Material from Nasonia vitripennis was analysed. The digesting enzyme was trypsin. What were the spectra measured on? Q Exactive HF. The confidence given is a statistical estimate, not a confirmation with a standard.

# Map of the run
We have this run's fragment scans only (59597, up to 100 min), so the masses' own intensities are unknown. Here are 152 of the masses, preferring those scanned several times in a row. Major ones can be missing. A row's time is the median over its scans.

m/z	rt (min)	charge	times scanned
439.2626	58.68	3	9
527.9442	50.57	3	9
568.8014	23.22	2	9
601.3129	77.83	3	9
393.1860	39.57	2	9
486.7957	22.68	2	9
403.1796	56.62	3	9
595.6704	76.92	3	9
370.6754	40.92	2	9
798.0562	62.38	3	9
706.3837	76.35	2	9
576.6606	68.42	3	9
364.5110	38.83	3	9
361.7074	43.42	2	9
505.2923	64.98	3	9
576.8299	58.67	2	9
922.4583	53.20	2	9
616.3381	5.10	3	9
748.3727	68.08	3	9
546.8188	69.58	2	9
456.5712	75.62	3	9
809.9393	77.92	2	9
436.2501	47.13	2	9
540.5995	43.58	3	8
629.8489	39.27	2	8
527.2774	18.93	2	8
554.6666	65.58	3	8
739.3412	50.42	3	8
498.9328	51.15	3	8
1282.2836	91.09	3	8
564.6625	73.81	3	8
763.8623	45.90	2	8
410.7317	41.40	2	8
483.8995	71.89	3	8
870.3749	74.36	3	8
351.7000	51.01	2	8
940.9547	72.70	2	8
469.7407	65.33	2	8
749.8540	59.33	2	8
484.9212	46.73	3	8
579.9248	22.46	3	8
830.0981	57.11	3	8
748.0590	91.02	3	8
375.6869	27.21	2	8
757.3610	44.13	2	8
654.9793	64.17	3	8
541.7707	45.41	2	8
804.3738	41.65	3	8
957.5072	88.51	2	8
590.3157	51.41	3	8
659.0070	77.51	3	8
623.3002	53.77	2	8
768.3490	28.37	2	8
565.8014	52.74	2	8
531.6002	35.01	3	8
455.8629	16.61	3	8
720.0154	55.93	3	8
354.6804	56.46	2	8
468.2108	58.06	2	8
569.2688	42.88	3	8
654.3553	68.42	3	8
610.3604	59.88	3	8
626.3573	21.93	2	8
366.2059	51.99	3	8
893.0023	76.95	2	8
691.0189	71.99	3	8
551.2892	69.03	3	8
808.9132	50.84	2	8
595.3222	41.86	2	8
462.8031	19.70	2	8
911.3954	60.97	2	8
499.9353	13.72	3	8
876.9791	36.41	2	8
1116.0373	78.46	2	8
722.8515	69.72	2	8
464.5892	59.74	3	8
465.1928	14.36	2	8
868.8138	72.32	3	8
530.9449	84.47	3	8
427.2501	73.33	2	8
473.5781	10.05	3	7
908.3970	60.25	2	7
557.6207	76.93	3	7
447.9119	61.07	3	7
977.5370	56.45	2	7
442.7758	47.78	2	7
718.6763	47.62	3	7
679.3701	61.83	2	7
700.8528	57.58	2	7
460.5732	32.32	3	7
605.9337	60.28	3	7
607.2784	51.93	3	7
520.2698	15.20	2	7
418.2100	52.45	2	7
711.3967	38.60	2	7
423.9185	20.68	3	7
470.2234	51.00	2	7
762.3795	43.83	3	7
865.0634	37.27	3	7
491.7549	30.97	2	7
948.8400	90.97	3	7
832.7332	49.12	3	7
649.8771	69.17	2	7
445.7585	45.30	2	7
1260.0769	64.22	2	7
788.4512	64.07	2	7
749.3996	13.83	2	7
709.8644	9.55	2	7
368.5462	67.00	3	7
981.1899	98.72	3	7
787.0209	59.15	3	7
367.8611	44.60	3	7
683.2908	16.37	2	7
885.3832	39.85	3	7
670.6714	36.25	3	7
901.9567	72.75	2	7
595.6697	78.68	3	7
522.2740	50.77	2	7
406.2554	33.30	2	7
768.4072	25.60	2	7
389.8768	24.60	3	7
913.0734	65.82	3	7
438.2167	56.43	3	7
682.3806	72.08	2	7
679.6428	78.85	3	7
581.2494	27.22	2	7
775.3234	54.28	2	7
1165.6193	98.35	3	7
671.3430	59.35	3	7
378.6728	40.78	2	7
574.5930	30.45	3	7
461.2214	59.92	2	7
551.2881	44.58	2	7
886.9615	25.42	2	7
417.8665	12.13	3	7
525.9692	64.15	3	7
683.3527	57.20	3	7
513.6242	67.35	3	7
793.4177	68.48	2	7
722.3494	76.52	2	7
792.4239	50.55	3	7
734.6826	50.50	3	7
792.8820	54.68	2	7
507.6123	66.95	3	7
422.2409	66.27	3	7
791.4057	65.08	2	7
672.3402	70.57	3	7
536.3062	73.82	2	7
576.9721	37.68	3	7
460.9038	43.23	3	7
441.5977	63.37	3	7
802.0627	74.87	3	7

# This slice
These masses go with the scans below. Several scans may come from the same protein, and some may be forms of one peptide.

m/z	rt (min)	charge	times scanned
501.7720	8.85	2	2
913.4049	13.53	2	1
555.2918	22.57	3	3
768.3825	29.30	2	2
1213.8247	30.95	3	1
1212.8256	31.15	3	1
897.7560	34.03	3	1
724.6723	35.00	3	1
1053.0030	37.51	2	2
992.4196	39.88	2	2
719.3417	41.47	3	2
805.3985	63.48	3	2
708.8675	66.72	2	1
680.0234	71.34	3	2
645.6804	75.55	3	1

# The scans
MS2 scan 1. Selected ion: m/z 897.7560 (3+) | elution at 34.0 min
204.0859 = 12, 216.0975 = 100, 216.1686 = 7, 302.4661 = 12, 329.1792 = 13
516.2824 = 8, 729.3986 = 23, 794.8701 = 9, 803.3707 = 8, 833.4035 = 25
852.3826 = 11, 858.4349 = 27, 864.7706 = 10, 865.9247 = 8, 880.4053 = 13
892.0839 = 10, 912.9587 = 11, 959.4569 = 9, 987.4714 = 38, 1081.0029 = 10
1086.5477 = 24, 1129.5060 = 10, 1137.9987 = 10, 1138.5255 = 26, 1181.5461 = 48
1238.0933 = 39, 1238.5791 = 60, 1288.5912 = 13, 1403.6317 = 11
Peaks accounted for: y4 = 516.2824, y6 = 729.3986, y7 = 858.4349, y8 = 987.4714, y9 = 1086.5477, y11 = 1288.5912, y12 = 1403.6317, y14++ = 794.8701, y20++ = 1137.9987, y21++ = 1181.5461, y22++ = 1238.0933, b2 = 216.0975, b3 = 329.1792, b16++ = 852.3826, y20-NH3++ = 1129.5060
Peptide call: SQLSDNEAEKGKDSDVEENVNNLR with an M+1 precursor (confidence 0.90)
Source protein: protein-serine/threonine phosphatase (A0A7M7Q2C7)

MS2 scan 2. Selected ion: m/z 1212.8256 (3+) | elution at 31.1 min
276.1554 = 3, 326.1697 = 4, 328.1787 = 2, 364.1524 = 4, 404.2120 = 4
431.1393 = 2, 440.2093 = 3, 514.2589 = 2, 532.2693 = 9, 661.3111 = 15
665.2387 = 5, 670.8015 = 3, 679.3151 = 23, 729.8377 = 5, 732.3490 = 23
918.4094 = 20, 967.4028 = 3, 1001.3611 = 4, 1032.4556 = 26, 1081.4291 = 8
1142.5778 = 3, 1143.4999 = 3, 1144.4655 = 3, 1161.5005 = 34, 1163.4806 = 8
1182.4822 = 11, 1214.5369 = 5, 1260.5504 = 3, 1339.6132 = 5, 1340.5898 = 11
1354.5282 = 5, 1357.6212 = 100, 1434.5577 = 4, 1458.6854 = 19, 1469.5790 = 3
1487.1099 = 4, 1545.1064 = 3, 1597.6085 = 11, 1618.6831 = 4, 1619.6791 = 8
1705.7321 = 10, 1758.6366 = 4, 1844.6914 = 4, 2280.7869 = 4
Peaks accounted for: y2 = 276.1554, y3 = 404.2120, y4 = 532.2693, y5 = 661.3111, y6 = 732.3490, y8 = 918.4094, y9 = 1032.4556, y10 = 1161.5005, y11 = 1260.5504, y12 = 1357.6212, y12++ = 679.3151, y13 = 1458.6854, y13++ = 729.8377, y14 = 1618.6831, y15 = 1705.7321, b3 = 364.1524, b6 = 665.2387, b9 = 967.4028, b10 = 1081.4291, b11 = 1182.4822, b13 = 1354.5282, b15 = 1597.6085, b17 = 1844.6914, y4-H2O = 514.2589, y10-H2O = 1143.4999, y10-NH3 = 1144.4655, y12-H2O = 1339.6132, y12-NH3 = 1340.5898, y12-NH3++ = 670.8015, y26-NH3++ = 1434.5577, b19-NH3++ = 1001.3611, int(PVE) = 326.1697, int(EDAD) = 431.1393, int(PVEN) = 440.2093
Peptide call: SFEDADSSKNTGDNEC(cam)SSSC(cam)TPVENGEAEQQEK (confidence 0.99)
Source protein: protein-serine/threonine phosphatase (A0A7M7Q2C7)

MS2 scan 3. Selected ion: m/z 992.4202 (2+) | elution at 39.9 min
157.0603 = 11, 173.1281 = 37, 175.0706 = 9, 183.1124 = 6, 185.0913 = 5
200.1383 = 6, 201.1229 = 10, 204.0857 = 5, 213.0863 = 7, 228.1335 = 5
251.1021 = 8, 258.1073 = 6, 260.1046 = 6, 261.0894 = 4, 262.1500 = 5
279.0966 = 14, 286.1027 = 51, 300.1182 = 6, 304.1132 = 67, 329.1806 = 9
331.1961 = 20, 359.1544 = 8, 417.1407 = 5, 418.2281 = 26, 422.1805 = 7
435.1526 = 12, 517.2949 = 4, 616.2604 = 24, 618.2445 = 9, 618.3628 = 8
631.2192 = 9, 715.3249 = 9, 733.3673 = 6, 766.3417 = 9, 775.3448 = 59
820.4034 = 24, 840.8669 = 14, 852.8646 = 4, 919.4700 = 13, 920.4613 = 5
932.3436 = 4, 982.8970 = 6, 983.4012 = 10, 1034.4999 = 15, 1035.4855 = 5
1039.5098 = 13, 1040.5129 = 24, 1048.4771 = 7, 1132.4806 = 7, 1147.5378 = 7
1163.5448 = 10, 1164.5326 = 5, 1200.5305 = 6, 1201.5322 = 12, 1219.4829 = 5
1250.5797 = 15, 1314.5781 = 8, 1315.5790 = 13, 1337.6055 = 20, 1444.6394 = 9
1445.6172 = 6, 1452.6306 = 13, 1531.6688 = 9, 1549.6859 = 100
Peaks accounted for: y3 = 331.1961, y4 = 418.2281, y5 = 517.2949, y7 = 733.3673, y8 = 820.4034, y9 = 919.4700, y10 = 1034.4999, y11 = 1163.5448, y12 = 1250.5797, y13 = 1337.6055, y14 = 1452.6306, y15 = 1549.6859, y15++ = 775.3448, y16++ = 840.8669, b2 = 175.0706, b3 = 304.1132, b4 = 435.1526, y15-H2O = 1531.6688, y15-H2O++ = 766.3417, b2-H2O = 157.0603, b3-H2O = 286.1027, b4-H2O = 417.1407, precursor-H2O++ = 983.4012, int(TV-CO) = 173.1281, int(TV-H2O) = 183.1124, int(SP) = 185.0913, int(TV) = 201.1229, int(PD) = 213.0863, int(EM) = 261.0894, int(PDS) = 300.1182, int(PDSSED) = 631.2192
Peptide call: SSEMPDSSEDVSDTVSPSK (confidence 0.99)
Source protein: protein-serine/threonine phosphatase (A0A7M7Q2C7)

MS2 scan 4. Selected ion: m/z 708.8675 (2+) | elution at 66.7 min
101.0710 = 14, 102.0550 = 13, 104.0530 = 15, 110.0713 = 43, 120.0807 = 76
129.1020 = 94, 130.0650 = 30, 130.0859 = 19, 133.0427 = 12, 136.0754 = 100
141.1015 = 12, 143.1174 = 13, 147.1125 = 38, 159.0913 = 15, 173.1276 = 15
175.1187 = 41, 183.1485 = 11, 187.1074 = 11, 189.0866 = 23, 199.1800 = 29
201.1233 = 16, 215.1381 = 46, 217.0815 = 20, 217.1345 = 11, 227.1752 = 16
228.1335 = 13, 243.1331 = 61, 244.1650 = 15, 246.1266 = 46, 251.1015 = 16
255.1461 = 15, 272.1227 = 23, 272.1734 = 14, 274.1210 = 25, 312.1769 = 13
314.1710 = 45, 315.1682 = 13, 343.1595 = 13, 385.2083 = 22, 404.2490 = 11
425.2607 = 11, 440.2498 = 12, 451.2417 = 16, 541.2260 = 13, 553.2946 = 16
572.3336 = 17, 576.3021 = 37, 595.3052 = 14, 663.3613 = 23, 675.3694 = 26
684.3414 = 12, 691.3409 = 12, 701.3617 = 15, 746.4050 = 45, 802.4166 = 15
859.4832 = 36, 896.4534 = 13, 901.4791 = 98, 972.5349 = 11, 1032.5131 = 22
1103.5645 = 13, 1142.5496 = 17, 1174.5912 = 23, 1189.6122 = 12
Peaks accounted for: y1 = 147.1125, y6 = 691.3409, y8 = 901.4791, y8++ = 451.2417, y9 = 1032.5131, y10 = 1103.5645, y11 = 1174.5912, b2 = 243.1331, b3 = 314.1710, b4 = 385.2083, y1-H2O = 129.1020, y1-NH3 = 130.0859, y2-NH3 = 201.1233, a2 = 215.1381, int(EAA) = 272.1227, int(AAM) = 274.1210, int(DQV) = 343.1595, int(PLDQV) = 553.2946, int(PLDQVM) = 684.3414, imm. Q = 101.0710, imm. E = 102.0550, imm. M = 104.0530
Peptide call: IEAAMPLDQVMAK (confidence 0.99)
Source protein: protein-serine/threonine phosphatase (A0A7M7Q2C7)

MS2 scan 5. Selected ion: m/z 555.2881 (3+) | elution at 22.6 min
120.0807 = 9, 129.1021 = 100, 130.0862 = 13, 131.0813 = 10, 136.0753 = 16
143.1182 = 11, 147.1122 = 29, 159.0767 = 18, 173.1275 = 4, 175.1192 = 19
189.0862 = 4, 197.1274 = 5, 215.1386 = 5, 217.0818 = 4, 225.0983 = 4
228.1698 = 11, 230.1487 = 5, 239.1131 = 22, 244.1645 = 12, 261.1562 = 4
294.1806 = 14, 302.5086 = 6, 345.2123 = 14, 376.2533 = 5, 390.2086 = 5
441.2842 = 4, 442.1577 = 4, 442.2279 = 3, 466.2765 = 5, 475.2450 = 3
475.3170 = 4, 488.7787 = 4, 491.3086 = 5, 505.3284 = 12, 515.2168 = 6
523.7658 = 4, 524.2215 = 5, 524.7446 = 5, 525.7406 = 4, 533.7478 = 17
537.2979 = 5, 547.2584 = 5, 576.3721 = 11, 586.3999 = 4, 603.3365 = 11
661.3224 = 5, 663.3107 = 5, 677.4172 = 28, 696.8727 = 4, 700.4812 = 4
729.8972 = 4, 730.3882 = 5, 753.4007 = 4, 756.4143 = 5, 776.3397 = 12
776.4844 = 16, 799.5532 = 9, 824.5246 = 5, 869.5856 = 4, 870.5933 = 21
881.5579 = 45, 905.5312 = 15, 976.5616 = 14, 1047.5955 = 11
Peaks accounted for: y1 = 147.1122, y3 = 376.2533, y4 = 475.3170, y5 = 576.3721, y6 = 677.4172, y7 = 776.4844, y8 = 905.5312, y9 = 976.5616, y9++ = 488.7787, y10 = 1047.5955, y12++ = 603.3365, y15++ = 753.4007, b2 = 159.0767, y1-H2O = 129.1021, y1-NH3 = 130.0862, b5-NH3 = 442.1577, a2 = 131.0813
Peptide call: TGNGEGTAAEVTTVTKK (confidence 0.99)
Source protein: protein-serine/threonine phosphatase (A0A7M7Q2C7)

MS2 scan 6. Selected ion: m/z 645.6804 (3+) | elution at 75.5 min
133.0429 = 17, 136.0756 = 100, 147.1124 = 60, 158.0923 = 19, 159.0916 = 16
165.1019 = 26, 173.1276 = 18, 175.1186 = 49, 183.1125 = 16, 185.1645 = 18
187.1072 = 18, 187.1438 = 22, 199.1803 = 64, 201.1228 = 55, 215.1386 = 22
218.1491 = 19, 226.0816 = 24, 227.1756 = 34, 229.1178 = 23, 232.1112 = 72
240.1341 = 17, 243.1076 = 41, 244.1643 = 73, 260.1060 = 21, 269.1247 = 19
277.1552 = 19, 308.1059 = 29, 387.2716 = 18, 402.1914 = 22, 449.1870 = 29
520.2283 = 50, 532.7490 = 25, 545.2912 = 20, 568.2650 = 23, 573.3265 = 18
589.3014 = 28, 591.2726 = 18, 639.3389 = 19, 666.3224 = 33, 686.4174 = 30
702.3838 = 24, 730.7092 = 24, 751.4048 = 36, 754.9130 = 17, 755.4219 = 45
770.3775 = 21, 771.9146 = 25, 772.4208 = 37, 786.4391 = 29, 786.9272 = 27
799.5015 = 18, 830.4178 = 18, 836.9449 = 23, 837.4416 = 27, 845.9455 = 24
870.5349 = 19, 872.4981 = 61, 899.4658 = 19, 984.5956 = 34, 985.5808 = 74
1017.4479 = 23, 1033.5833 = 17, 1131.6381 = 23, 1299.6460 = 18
Peaks accounted for: y1 = 175.1186, y3 = 387.2716, y5 = 573.3265, y6 = 686.4174, y7 = 799.5015, y8 = 870.5349, y9 = 984.5956, y10 = 1131.6381, b6 = 666.3224, b7++ = 402.1914, b9++ = 532.7490, b10++ = 568.2650, y1-NH3 = 158.0923, precursor-H2O+++ = 639.3389
Peptide call: HTEAVQHFNALLADLVR with an M+1 precursor (confidence 0.99)
Source protein: Transcription elongation regulator 1 (A0A7M7Q6G6)

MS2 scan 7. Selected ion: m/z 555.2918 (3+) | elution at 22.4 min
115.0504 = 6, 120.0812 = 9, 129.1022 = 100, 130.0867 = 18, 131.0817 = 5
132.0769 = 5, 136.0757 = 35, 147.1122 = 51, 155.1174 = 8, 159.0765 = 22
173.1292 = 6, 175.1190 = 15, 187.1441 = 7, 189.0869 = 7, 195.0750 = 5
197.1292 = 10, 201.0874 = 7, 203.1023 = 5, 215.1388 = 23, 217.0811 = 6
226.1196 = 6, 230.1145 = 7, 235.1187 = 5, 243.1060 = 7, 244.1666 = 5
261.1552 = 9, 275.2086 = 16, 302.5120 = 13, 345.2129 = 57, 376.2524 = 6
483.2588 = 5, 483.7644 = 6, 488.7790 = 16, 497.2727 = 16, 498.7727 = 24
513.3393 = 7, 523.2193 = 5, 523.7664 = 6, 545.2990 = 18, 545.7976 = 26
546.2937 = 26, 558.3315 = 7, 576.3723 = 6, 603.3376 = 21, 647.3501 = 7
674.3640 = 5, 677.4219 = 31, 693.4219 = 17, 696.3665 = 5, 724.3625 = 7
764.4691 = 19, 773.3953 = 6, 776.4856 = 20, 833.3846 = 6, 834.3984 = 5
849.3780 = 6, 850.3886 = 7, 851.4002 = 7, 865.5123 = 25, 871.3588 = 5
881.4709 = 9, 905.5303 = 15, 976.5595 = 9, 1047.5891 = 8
Same precursor as scan 5 and at about the same time. The peaks in common include scan 5's y5, y6, y7, y8, y9, y9++, y10 and y12++.
Peaks accounted for: y1 = 147.1122, y2 = 275.2086, y3 = 376.2524, y5 = 576.3723, y6 = 677.4219, y7 = 776.4856, y8 = 905.5303, y9 = 976.5595, y9++ = 488.7790, y10 = 1047.5891, y12++ = 603.3376, y14++ = 696.3665, b2 = 159.0765, y1-H2O = 129.1022, y1-NH3 = 130.0867, y16-NH3++ = 773.3953, b10-NH3 = 871.3588, a2 = 131.0817, int(GTA) = 230.1145
Peptide call: TGNGEGTAAEVTTVTKK (confidence 0.90)
Source protein: protein-serine/threonine phosphatase (A0A7M7Q2C7)

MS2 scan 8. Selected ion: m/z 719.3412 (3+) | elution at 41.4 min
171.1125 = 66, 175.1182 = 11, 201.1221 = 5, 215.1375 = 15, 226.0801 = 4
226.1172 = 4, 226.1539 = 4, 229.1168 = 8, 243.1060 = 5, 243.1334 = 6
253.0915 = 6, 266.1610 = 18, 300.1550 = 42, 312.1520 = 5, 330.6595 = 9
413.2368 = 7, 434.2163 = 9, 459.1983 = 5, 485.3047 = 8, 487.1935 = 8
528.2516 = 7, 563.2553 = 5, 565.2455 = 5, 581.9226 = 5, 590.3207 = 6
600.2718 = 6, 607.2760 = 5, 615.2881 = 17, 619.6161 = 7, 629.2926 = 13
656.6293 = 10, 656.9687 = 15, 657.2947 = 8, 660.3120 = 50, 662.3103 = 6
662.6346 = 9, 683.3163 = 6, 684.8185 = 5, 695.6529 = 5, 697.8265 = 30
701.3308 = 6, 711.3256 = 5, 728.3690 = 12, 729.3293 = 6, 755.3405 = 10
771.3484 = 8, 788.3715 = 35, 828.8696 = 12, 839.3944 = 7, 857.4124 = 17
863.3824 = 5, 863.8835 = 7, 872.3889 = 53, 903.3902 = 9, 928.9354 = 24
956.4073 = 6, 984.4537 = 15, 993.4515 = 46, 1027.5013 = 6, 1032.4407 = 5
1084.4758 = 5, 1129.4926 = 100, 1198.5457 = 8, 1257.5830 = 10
Peaks accounted for: y1 = 175.1182, y3 = 434.2163, y4 = 563.2553, y5 = 660.3120, y5++ = 330.6595, y6 = 788.3715, y7 = 903.3902, y8 = 1032.4407, y9 = 1129.4926, y9++ = 565.2455, y10 = 1257.5830, y10++ = 629.2926, y11++ = 697.8265, y12++ = 755.3405, y13++ = 828.8696, y14++ = 872.3889, y15++ = 928.9354, y16++ = 993.4515, y16+++ = 662.6346, b2 = 171.1125, b3 = 300.1550, b4 = 413.2368, b9 = 1027.5013, b12++ = 684.8185, y6-NH3 = 771.3484, y14-H2O++ = 863.3824, y14-NH3++ = 863.8835, y16-H2O++ = 984.4537, int(LS) = 201.1221, int(EL-CO) = 215.1375, int(QP) = 226.1172, int(KP) = 226.1539, int(VE) = 229.1168, int(EL) = 243.1334, int(DH) = 253.0915, int(HK) = 266.1610, int(SFDH) = 487.1935, int(FDHK) = 528.2516
Peptide call: AVELSFDHKPEDQPEMQR (confidence 0.99)
Source protein: protein-serine/threonine phosphatase (A0A7M7Q2C7)

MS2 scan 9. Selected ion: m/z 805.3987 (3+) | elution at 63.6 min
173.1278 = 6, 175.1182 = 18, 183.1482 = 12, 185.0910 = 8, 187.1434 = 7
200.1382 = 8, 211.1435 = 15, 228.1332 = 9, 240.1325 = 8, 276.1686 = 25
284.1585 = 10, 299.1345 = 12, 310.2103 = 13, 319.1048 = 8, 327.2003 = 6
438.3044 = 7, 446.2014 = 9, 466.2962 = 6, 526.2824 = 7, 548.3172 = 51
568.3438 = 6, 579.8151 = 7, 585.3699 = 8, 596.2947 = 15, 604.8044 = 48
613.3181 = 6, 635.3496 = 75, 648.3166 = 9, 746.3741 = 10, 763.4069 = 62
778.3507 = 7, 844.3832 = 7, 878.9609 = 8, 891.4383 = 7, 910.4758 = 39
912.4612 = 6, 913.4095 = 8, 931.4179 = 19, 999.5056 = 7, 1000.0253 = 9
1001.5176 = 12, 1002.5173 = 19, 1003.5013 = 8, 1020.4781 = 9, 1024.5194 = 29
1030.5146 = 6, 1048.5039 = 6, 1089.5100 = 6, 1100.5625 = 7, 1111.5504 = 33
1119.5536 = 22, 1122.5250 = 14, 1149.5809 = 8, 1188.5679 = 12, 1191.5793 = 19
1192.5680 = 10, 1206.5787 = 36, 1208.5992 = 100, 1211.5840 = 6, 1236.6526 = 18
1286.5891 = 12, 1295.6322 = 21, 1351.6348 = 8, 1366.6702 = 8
Peaks accounted for: y1 = 175.1182, y4 = 548.3172, y5 = 635.3496, y6 = 763.4069, y7 = 910.4758, y8 = 1024.5194, y9 = 1111.5504, y10 = 1208.5992, y10++ = 604.8044, y11 = 1295.6322, y11++ = 648.3166, y12 = 1366.6702, b2 = 276.1686, b5 = 585.3699, b9 = 1048.5039, b10 = 1119.5536, b11 = 1206.5787, y6-NH3 = 746.3741, y10-NH3 = 1191.5793, y10-NH3++ = 596.2947, b5-NH3 = 568.3438, b11-H2O = 1188.5679, int(PL-CO) = 183.1482, int(SP) = 185.0910, int(PL) = 211.1435, int(PSN) = 299.1345, int(PLV) = 310.2103, int(SC(cam)A) = 319.1048, int(KPLV) = 438.3044, int(PSNF) = 446.2014, int(PLVSE) = 526.2824, int(PLVSES) = 613.3181
Peptide call: FKPLVSESC(cam)ASPSNFQSPYLR (confidence 0.99)
Source protein: protein-serine/threonine phosphatase (A0A7M7Q2C7)

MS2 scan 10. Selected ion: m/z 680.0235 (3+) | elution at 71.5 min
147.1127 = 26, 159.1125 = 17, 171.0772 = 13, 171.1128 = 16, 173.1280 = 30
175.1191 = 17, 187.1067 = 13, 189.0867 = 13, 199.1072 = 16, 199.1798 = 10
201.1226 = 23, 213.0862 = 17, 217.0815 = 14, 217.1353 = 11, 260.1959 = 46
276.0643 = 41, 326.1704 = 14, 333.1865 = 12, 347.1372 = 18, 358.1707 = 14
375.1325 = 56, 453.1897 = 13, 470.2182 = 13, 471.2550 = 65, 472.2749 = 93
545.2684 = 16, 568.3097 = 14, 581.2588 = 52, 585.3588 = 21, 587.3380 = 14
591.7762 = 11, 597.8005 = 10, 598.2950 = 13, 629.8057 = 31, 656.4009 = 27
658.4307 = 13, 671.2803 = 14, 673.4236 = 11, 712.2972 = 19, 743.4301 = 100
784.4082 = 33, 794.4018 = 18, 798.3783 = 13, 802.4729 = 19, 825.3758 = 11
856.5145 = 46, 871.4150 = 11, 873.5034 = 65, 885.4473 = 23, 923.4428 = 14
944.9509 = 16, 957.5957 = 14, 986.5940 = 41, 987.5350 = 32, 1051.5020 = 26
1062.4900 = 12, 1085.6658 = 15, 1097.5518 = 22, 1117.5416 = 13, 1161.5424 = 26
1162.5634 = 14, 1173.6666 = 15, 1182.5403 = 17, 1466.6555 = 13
Peaks accounted for: y1 = 147.1127, y2 = 260.1959, y4 = 472.2749, y5 = 585.3588, y6 = 656.4009, y7 = 743.4301, y8 = 856.5145, y14++ = 784.4082, b3 = 358.1707, b4 = 471.2550, b5 = 568.3097, b6++ = 333.1865, b7 = 794.4018, b8 = 923.4428, b9 = 1051.5020, b10 = 1182.5403, b10++ = 591.7762, b3-NH3++ = 171.0772, int(IS-CO) = 173.1280, int(IS) = 201.1226, int(PD) = 213.0862, int(DLP) = 326.1704, int(PPEEQ) = 581.2588, int(PPEEQM) = 712.2972
Peptide call: NKDLPPEEQMISALPDIK (confidence 0.99)
Source protein: protein-serine/threonine phosphatase (A0A7M7Q2C7)

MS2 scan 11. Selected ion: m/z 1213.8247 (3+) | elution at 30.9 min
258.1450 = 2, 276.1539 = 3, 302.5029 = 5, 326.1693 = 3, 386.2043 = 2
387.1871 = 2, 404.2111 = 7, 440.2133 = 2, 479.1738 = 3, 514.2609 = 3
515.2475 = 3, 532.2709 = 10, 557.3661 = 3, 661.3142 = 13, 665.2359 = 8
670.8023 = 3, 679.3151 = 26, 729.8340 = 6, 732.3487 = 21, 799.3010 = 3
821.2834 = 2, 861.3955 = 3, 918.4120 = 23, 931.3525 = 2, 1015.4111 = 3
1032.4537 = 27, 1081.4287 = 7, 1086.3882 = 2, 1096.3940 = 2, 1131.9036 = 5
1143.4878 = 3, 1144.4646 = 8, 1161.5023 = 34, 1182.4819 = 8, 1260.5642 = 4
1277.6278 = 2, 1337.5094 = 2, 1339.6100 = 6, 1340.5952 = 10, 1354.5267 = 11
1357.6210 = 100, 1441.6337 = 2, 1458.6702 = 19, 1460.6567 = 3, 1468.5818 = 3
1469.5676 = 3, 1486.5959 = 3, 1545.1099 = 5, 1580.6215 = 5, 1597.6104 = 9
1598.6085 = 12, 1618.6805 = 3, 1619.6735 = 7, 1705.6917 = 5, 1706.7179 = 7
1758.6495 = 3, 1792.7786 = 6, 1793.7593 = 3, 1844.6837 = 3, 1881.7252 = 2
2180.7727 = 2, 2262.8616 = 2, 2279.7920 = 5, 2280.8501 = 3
Peaks accounted for: y2 = 276.1539, y3 = 404.2111, y4 = 532.2709, y5 = 661.3142, y6 = 732.3487, y7 = 861.3955, y8 = 918.4120, y9 = 1032.4537, y10 = 1161.5023, y11 = 1260.5642, y12 = 1357.6210, y12++ = 679.3151, y13 = 1458.6702, y13++ = 729.8340, y14 = 1618.6805, y15 = 1705.6917, y16 = 1792.7786, y27++ = 1486.5959, b4 = 479.1738, b6 = 665.2359, b10 = 1081.4287, b11 = 1182.4819, b13 = 1354.5267, b14 = 1468.5818, b15 = 1597.6104, b15++ = 799.3010, b17 = 1844.6837, b21 = 2279.7920, y2-H2O = 258.1450, y3-H2O = 386.2043, y3-NH3 = 387.1871, y4-H2O = 514.2609, y4-NH3 = 515.2475, y9-NH3 = 1015.4111, y10-H2O = 1143.4878, y10-NH3 = 1144.4646, y12-H2O = 1339.6100, y12-NH3 = 1340.5952, y12-NH3++ = 670.8023, y13-NH3 = 1441.6337, b8-H2O = 821.2834, b13-NH3 = 1337.5094, b15-NH3 = 1580.6215, b21-NH3++ = 1131.9036, int(PVE) = 326.1693, int(PVEN) = 440.2133, b15 M+1 = 1598.6085, y14 M+1 = 1619.6735
Peptide call: SFEDADSSKNTGDNEC(cam)SSSC(cam)TPVENGEAEQQEK with an M+3 precursor (confidence 0.99)
Source protein: protein-serine/threonine phosphatase (A0A7M7Q2C7)

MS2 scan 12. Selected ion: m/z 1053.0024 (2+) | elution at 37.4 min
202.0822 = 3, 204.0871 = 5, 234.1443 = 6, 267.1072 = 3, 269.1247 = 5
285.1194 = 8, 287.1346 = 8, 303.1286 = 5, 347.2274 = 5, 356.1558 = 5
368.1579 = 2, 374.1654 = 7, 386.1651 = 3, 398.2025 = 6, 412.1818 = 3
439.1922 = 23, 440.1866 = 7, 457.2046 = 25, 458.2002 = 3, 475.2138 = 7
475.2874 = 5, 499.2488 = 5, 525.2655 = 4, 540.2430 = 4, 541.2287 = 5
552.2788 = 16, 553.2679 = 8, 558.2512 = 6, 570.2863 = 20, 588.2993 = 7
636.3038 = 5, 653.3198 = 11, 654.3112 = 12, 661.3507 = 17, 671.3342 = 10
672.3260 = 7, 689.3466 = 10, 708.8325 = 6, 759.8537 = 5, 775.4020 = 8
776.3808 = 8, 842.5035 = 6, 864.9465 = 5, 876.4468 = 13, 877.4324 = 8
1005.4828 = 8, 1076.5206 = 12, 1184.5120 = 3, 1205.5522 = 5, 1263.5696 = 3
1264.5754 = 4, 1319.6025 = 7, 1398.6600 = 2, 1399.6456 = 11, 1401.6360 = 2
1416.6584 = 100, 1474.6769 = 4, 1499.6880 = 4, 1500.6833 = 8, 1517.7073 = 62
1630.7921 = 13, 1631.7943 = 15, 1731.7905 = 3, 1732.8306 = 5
Peaks accounted for: y2 = 234.1443, y3 = 347.2274, y4 = 475.2874, y6 = 661.3507, y8 = 876.4468, y9 = 1005.4828, y10 = 1076.5206, y11 = 1205.5522, y12 = 1319.6025, y13 = 1416.6584, y13++ = 708.8325, y14 = 1517.7073, y15 = 1630.7921, b3 = 287.1346, b4 = 374.1654, b5 = 475.2138, b6 = 588.2993, b7 = 689.3466, y13-H2O = 1398.6600, y14-H2O = 1499.6880, y14-NH3 = 1500.6833, b3-H2O = 269.1247, b4-H2O = 356.1558, b5-H2O = 457.2046, b6-H2O = 570.2863, b7-H2O = 671.3342, int(NS) = 202.0822, int(TNS-H2O) = 285.1194, int(TNS) = 303.1286, int(PNEA) = 412.1818, int(PNEAE) = 541.2287, y15 M+1 = 1631.7943
Peptide call: ATNSTITPNEAETNGEQLSK (confidence 0.99)
Source protein: protein-serine/threonine phosphatase (A0A7M7Q2C7)

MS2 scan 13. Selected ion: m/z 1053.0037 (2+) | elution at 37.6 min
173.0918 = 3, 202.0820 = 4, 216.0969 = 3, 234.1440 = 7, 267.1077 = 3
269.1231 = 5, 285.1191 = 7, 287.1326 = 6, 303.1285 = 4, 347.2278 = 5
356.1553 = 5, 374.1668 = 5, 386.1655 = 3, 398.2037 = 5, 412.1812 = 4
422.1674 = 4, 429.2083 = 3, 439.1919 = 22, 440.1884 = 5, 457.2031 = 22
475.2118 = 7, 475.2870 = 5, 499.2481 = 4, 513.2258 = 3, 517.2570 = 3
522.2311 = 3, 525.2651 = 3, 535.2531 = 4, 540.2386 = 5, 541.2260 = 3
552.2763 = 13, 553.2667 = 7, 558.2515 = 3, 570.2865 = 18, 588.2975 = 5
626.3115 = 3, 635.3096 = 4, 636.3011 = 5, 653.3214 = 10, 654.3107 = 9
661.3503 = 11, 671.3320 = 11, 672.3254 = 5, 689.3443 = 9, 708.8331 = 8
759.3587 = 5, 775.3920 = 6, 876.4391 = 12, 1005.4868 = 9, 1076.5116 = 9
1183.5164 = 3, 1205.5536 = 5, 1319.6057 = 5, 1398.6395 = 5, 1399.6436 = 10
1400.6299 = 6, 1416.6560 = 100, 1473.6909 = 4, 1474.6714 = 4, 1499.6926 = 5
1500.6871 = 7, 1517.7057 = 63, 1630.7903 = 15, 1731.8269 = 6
Same precursor as scan 12 and at about the same time. Shared peaks include that scan's y9, y10, y11, y12, y13, y13++, y14 and y15.
Peaks accounted for: y2 = 234.1440, y3 = 347.2278, y4 = 475.2870, y6 = 661.3503, y7 = 775.3920, y8 = 876.4391, y9 = 1005.4868, y10 = 1076.5116, y11 = 1205.5536, y12 = 1319.6057, y13 = 1416.6560, y13++ = 708.8331, y14 = 1517.7057, y14++ = 759.3587, y15 = 1630.7903, y16 = 1731.8269, b2 = 173.0918, b3 = 287.1326, b4 = 374.1668, b5 = 475.2118, b6 = 588.2975, b7 = 689.3443, y13-H2O = 1398.6395, y14-H2O = 1499.6926, y14-NH3 = 1500.6871, b3-H2O = 269.1231, b4-H2O = 356.1553, b5-H2O = 457.2031, b6-H2O = 570.2865, b7-H2O = 671.3320, int(NS) = 202.0820, int(TN) = 216.0969, int(TNS-H2O) = 285.1191, int(TNS) = 303.1285, int(PNEA) = 412.1812, int(PNEAE) = 541.2260
Peptide call: ATNSTITPNEAETNGEQLSK (confidence 0.99)
Source protein: protein-serine/threonine phosphatase (A0A7M7Q2C7)

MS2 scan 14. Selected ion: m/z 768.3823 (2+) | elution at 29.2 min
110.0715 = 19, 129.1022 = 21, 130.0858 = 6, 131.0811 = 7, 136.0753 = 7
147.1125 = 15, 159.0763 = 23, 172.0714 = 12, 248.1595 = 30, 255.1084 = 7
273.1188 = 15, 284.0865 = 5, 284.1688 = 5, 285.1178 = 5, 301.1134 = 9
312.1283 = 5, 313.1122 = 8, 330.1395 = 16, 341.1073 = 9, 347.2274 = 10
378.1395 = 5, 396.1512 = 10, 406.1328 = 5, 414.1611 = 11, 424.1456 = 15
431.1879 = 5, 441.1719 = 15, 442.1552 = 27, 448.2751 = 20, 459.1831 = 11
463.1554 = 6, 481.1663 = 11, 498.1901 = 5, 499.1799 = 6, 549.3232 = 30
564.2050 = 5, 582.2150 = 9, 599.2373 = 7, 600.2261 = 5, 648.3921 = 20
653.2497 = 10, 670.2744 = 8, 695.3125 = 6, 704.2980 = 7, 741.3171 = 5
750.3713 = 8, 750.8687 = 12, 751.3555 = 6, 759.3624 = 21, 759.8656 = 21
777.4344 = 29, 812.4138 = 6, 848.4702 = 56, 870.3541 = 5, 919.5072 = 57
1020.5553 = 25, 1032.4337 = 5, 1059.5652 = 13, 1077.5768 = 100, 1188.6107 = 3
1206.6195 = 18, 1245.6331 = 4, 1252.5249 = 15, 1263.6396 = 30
Against scan 5, the neutral mass is about 128.09 Da lighter. Shared peaks include scan 5's b2 and y1. Moved by the same mass: scan 5's y3 to 248.1595 (y2 here), y4 to 347.2274 (y3 here), y5 to 448.2751 (y4 here), y6 to 549.3232 (y5 here), y7 to 648.3921 (y6 here).
Peaks accounted for: y1 = 147.1125, y2 = 248.1595, y3 = 347.2274, y4 = 448.2751, y5 = 549.3232, y6 = 648.3921, y7 = 777.4344, y8 = 848.4702, y9 = 919.5072, y10 = 1020.5553, y11 = 1077.5768, y12 = 1206.6195, y13 = 1263.6396, b2 = 159.0763, b3 = 273.1188, b4 = 330.1395, b5 = 459.1831, y1-H2O = 129.1022, y1-NH3 = 130.0858, y11-H2O = 1059.5652, y12-H2O = 1188.6107, y13-H2O = 1245.6331, b3-H2O = 255.1084, b4-H2O = 312.1283, b4-NH3 = 313.1122, b5-H2O = 441.1719, b5-NH3 = 442.1552, b6-H2O = 498.1901, b6-NH3 = 499.1799, b7-H2O = 599.2373, b7-NH3 = 600.2261, b8-H2O = 670.2744, b9-H2O = 741.3171, b10-H2O = 870.3541, a2 = 131.0811, a5 = 431.1879, precursor-NH3++ = 759.8656, int(GN) = 172.0714, int(NGE) = 301.1134
Peptide call: TGNGEGTAAEVTTVTK (confidence 0.99)
Source protein: protein-serine/threonine phosphatase (A0A7M7Q2C7)

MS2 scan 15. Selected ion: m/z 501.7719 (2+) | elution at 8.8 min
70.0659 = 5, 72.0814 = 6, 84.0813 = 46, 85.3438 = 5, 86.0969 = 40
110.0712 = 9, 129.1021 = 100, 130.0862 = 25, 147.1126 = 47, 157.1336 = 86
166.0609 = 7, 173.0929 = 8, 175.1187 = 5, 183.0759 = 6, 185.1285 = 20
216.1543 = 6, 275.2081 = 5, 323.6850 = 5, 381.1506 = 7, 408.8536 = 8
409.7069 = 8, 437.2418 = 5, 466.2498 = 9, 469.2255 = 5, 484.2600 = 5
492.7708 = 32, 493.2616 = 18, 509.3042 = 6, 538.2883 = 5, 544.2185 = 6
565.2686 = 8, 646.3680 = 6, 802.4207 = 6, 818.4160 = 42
Peaks accounted for: y1 = 147.1126, y2 = 275.2081, y4 = 509.3042, y5 = 646.3680, y5++ = 323.6850, y7 = 818.4160, y7++ = 409.7069, y8++ = 466.2498, b2 = 185.1285, b6 = 565.2686, y1-H2O = 129.1021, y1-NH3 = 130.0862, a2 = 157.1336, precursor-H2O++ = 492.7708, precursor-NH3++ = 493.2616, int(GDHA) = 381.1506, imm. K-NH3 = 84.0813, imm. L/I = 86.0969, imm. H = 110.0712
Peptide call: ALGDHAYKK (confidence 0.99)
Source protein: protein-serine/threonine phosphatase (A0A7M7Q2C7)

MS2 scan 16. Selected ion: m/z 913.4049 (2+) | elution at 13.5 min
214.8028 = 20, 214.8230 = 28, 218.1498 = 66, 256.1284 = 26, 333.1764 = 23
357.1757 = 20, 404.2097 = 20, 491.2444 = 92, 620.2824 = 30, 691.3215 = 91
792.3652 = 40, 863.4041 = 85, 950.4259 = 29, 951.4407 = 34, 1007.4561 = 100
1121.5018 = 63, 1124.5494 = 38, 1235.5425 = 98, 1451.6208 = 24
Peaks accounted for: y2 = 218.1498, y3 = 333.1764, y4 = 404.2097, y5 = 491.2444, y6 = 620.2824, y7 = 691.3215, y8 = 792.3652, y9 = 863.4041, y10 = 950.4259, y11 = 1007.4561, y12 = 1121.5018, y13 = 1235.5425, y15 = 1451.6208, b3-H2O = 256.1284, b4-H2O = 357.1757
Peptide call: VSSTSENNGSATAESADAK (confidence 0.99)
Source protein: Transcription elongation regulator 1 (A0A7M7Q6G6)

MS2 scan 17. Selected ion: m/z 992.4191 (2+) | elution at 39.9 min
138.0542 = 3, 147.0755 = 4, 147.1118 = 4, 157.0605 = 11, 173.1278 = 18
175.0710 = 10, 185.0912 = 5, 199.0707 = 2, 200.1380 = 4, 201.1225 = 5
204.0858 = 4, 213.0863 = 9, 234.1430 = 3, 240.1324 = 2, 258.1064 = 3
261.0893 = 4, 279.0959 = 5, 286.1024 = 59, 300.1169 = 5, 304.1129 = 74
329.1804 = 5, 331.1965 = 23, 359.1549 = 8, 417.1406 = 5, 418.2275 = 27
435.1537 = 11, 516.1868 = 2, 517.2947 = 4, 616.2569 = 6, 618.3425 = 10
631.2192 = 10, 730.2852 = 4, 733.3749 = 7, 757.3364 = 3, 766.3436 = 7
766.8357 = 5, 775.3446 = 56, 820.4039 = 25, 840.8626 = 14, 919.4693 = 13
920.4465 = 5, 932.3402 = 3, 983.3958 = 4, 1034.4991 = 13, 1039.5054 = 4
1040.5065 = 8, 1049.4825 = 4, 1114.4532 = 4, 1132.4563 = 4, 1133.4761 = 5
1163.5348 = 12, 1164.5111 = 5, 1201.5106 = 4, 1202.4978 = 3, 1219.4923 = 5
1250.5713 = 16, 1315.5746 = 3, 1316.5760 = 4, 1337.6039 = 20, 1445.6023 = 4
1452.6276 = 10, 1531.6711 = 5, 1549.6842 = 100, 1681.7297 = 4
Same precursor as scan 3 and at about the same time. The peaks in common include that scan's y10, y11, y12, y13, y14, y15, y15++ and y16++.
Peaks accounted for: y1 = 147.1118, y2 = 234.1430, y3 = 331.1965, y4 = 418.2275, y5 = 517.2947, y6 = 618.3425, y7 = 733.3749, y8 = 820.4039, y9 = 919.4693, y10 = 1034.4991, y11 = 1163.5348, y12 = 1250.5713, y13 = 1337.6039, y14 = 1452.6276, y15 = 1549.6842, y15++ = 775.3446, y16++ = 840.8626, b2 = 175.0710, b3 = 304.1129, b4 = 435.1537, y15-H2O = 1531.6711, y15-H2O++ = 766.3436, y15-NH3++ = 766.8357, b2-H2O = 157.0605, b3-H2O = 286.1024, b4-H2O = 417.1406, a2 = 147.0755, int(TV-CO) = 173.1278, int(SP) = 185.0912, int(TV) = 201.1225, int(PD) = 213.0863, int(EM) = 261.0893, int(PDS) = 300.1169, int(PDSSED) = 631.2192
Peptide call: SSEMPDSSEDVSDTVSPSK (confidence 0.99)
Source protein: protein-serine/threonine phosphatase (A0A7M7Q2C7)

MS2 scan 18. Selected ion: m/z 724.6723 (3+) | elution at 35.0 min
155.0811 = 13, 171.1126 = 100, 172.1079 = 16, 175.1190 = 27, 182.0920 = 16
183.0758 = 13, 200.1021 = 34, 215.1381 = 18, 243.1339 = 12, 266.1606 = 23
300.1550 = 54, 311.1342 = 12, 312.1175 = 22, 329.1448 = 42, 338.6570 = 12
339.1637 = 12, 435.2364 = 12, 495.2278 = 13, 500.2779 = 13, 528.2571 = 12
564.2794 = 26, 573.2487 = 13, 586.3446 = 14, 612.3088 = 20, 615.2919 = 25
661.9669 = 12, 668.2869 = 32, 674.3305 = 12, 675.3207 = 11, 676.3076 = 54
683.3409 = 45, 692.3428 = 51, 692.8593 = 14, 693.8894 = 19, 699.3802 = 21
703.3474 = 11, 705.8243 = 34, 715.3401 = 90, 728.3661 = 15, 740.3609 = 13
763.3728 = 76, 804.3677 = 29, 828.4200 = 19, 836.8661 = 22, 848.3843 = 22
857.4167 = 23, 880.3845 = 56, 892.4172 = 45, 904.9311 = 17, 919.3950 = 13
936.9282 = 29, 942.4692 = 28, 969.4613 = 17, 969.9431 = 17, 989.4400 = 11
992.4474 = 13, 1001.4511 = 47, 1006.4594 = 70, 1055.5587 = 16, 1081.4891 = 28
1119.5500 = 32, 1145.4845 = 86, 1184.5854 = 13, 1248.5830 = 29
Relative to scan 8, the neutral mass is about 15.99 Da heavier. The peaks in common include that scan's b2, b3 and y1. Shifted by that mass, divided by the ion's charge: scan 8's y5 to 676.3076, y5++ to 338.6570, y6 to 804.3677, y7 to 919.3950, y9 to 1145.4845.
Peaks accounted for: y1 = 175.1190, y5 = 676.3076, y5++ = 338.6570, y6 = 804.3677, y7 = 919.3950, y9 = 1145.4845, y9++ = 573.2487, y11++ = 705.8243, y13++ = 836.8661, y14++ = 880.3845, y15++ = 936.9282, y16++ = 1001.4511, b2 = 171.1126, b3 = 300.1550, y5-CH4SO = 612.3088, y9-CH4SO = 1081.4891, y14-CH4SO++ = 848.3843, y15-CH4SO++ = 904.9311, y16-H2O++ = 992.4474, int(FDHK) = 528.2571
Peptide call: AVELSFDHKPEDQPEM(ox)QR (confidence 0.99)
Source protein: protein-serine/threonine phosphatase (A0A7M7Q2C7)
Probable second peptide in the scan: QAELNEAQEM(ox)IR/2 at m/z 724.35, with b2 = 200.1021, b3 = 329.1448, y3 = 435.2364, y4 = 564.2794, y5 = 692.3428, y6 = 763.3728, y7 = 892.4172, y8 = 1006.4594, y9 = 1119.5500, y10 = 1248.5830

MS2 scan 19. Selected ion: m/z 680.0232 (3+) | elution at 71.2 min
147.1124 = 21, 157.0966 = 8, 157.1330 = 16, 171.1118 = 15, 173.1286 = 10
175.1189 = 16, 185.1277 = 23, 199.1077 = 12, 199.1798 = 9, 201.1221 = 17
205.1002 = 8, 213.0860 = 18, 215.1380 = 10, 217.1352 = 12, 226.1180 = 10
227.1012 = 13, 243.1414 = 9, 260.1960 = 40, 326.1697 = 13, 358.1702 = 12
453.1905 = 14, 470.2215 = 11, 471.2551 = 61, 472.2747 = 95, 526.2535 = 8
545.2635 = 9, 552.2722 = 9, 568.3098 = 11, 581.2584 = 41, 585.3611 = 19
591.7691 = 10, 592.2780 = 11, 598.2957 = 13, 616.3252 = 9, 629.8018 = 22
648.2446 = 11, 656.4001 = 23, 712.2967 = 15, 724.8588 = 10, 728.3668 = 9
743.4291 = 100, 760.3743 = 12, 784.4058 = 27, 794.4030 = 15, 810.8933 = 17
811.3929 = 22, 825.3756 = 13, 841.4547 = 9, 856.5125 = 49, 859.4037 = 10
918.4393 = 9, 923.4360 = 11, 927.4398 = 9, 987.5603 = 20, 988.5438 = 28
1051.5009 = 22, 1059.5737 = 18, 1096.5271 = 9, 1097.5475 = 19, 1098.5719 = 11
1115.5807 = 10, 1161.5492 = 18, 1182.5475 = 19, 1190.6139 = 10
Same precursor as scan 10 and at about the same time. Recurring here: that scan's y1, y2, y4, y5, y6, y7, y8 and y14++.
Peaks accounted for: y1 = 147.1124, y2 = 260.1960, y4 = 472.2747, y5 = 585.3611, y6 = 656.4001, y7 = 743.4291, y8 = 856.5125, y9 = 987.5603, y14++ = 784.4058, b2 = 243.1414, b3 = 358.1702, b4 = 471.2551, b5 = 568.3098, b7 = 794.4030, b8 = 923.4360, b9 = 1051.5009, b9++ = 526.2535, b10 = 1182.5475, b10++ = 591.7691, y10-NH3 = 1098.5719, b2-NH3 = 226.1180, int(AL-CO) = 157.1330, int(IS-CO) = 173.1286, int(AL) = 185.1277, int(PE-CO) = 199.1077, int(IS) = 201.1221, int(PD) = 213.0860, int(PE) = 227.1012, int(DLP) = 326.1697, int(PPEEQ) = 581.2584, int(PPEEQM) = 712.2967
Peptide call: NKDLPPEEQMISALPDIK (confidence 0.99)
Source protein: protein-serine/threonine phosphatase (A0A7M7Q2C7)

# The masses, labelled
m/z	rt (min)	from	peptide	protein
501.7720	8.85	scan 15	ALGDHAYKK	protein-serine/threonine phosphatase (A0A7M7Q2C7)
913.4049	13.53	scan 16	VSSTSENNGSATAESADAK	Transcription elongation regulator 1 (A0A7M7Q6G6)
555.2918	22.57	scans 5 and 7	TGNGEGTAAEVTTVTKK	protein-serine/threonine phosphatase (A0A7M7Q2C7)
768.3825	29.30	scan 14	TGNGEGTAAEVTTVTK	protein-serine/threonine phosphatase (A0A7M7Q2C7)
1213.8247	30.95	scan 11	SFEDADSSKNTGDNEC(cam)SSSC(cam)TPVENGEAEQQEK with an M+3 precursor	protein-serine/threonine phosphatase (A0A7M7Q2C7)
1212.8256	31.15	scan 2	SFEDADSSKNTGDNEC(cam)SSSC(cam)TPVENGEAEQQEK	protein-serine/threonine phosphatase (A0A7M7Q2C7)
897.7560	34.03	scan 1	SQLSDNEAEKGKDSDVEENVNNLR with an M+1 precursor	protein-serine/threonine phosphatase (A0A7M7Q2C7)
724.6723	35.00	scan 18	AVELSFDHKPEDQPEM(ox)QR	protein-serine/threonine phosphatase (A0A7M7Q2C7)
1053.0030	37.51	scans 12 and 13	ATNSTITPNEAETNGEQLSK	protein-serine/threonine phosphatase (A0A7M7Q2C7)
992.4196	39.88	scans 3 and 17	SSEMPDSSEDVSDTVSPSK	protein-serine/threonine phosphatase (A0A7M7Q2C7)
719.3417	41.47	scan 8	AVELSFDHKPEDQPEMQR	protein-serine/threonine phosphatase (A0A7M7Q2C7)
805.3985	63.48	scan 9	FKPLVSESC(cam)ASPSNFQSPYLR	protein-serine/threonine phosphatase (A0A7M7Q2C7)
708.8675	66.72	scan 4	IEAAMPLDQVMAK	protein-serine/threonine phosphatase (A0A7M7Q2C7)
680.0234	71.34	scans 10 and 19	NKDLPPEEQMISALPDIK	protein-serine/threonine phosphatase (A0A7M7Q2C7)
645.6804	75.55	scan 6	HTEAVQHFNALLADLVR with an M+1 precursor	Transcription elongation regulator 1 (A0A7M7Q6G6)

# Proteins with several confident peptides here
- Scans 1, 2, 3, 4, 5, 7, 8, 9, 10, 11, 12, 13, 14, 15, 17, 18 and 19: 11 peptides of protein-serine/threonine phosphatase (A0A7M7Q2C7). These scans cover residues 117-153, 163-183, 271-342, 469-486, 509-535 and 616-632 of its 667 residues.
- Scans 6 and 16: 2 peptides of Transcription elongation regulator 1 (A0A7M7Q6G6). These scans cover residues 650-668 and 1281-1297 of its 1485 residues.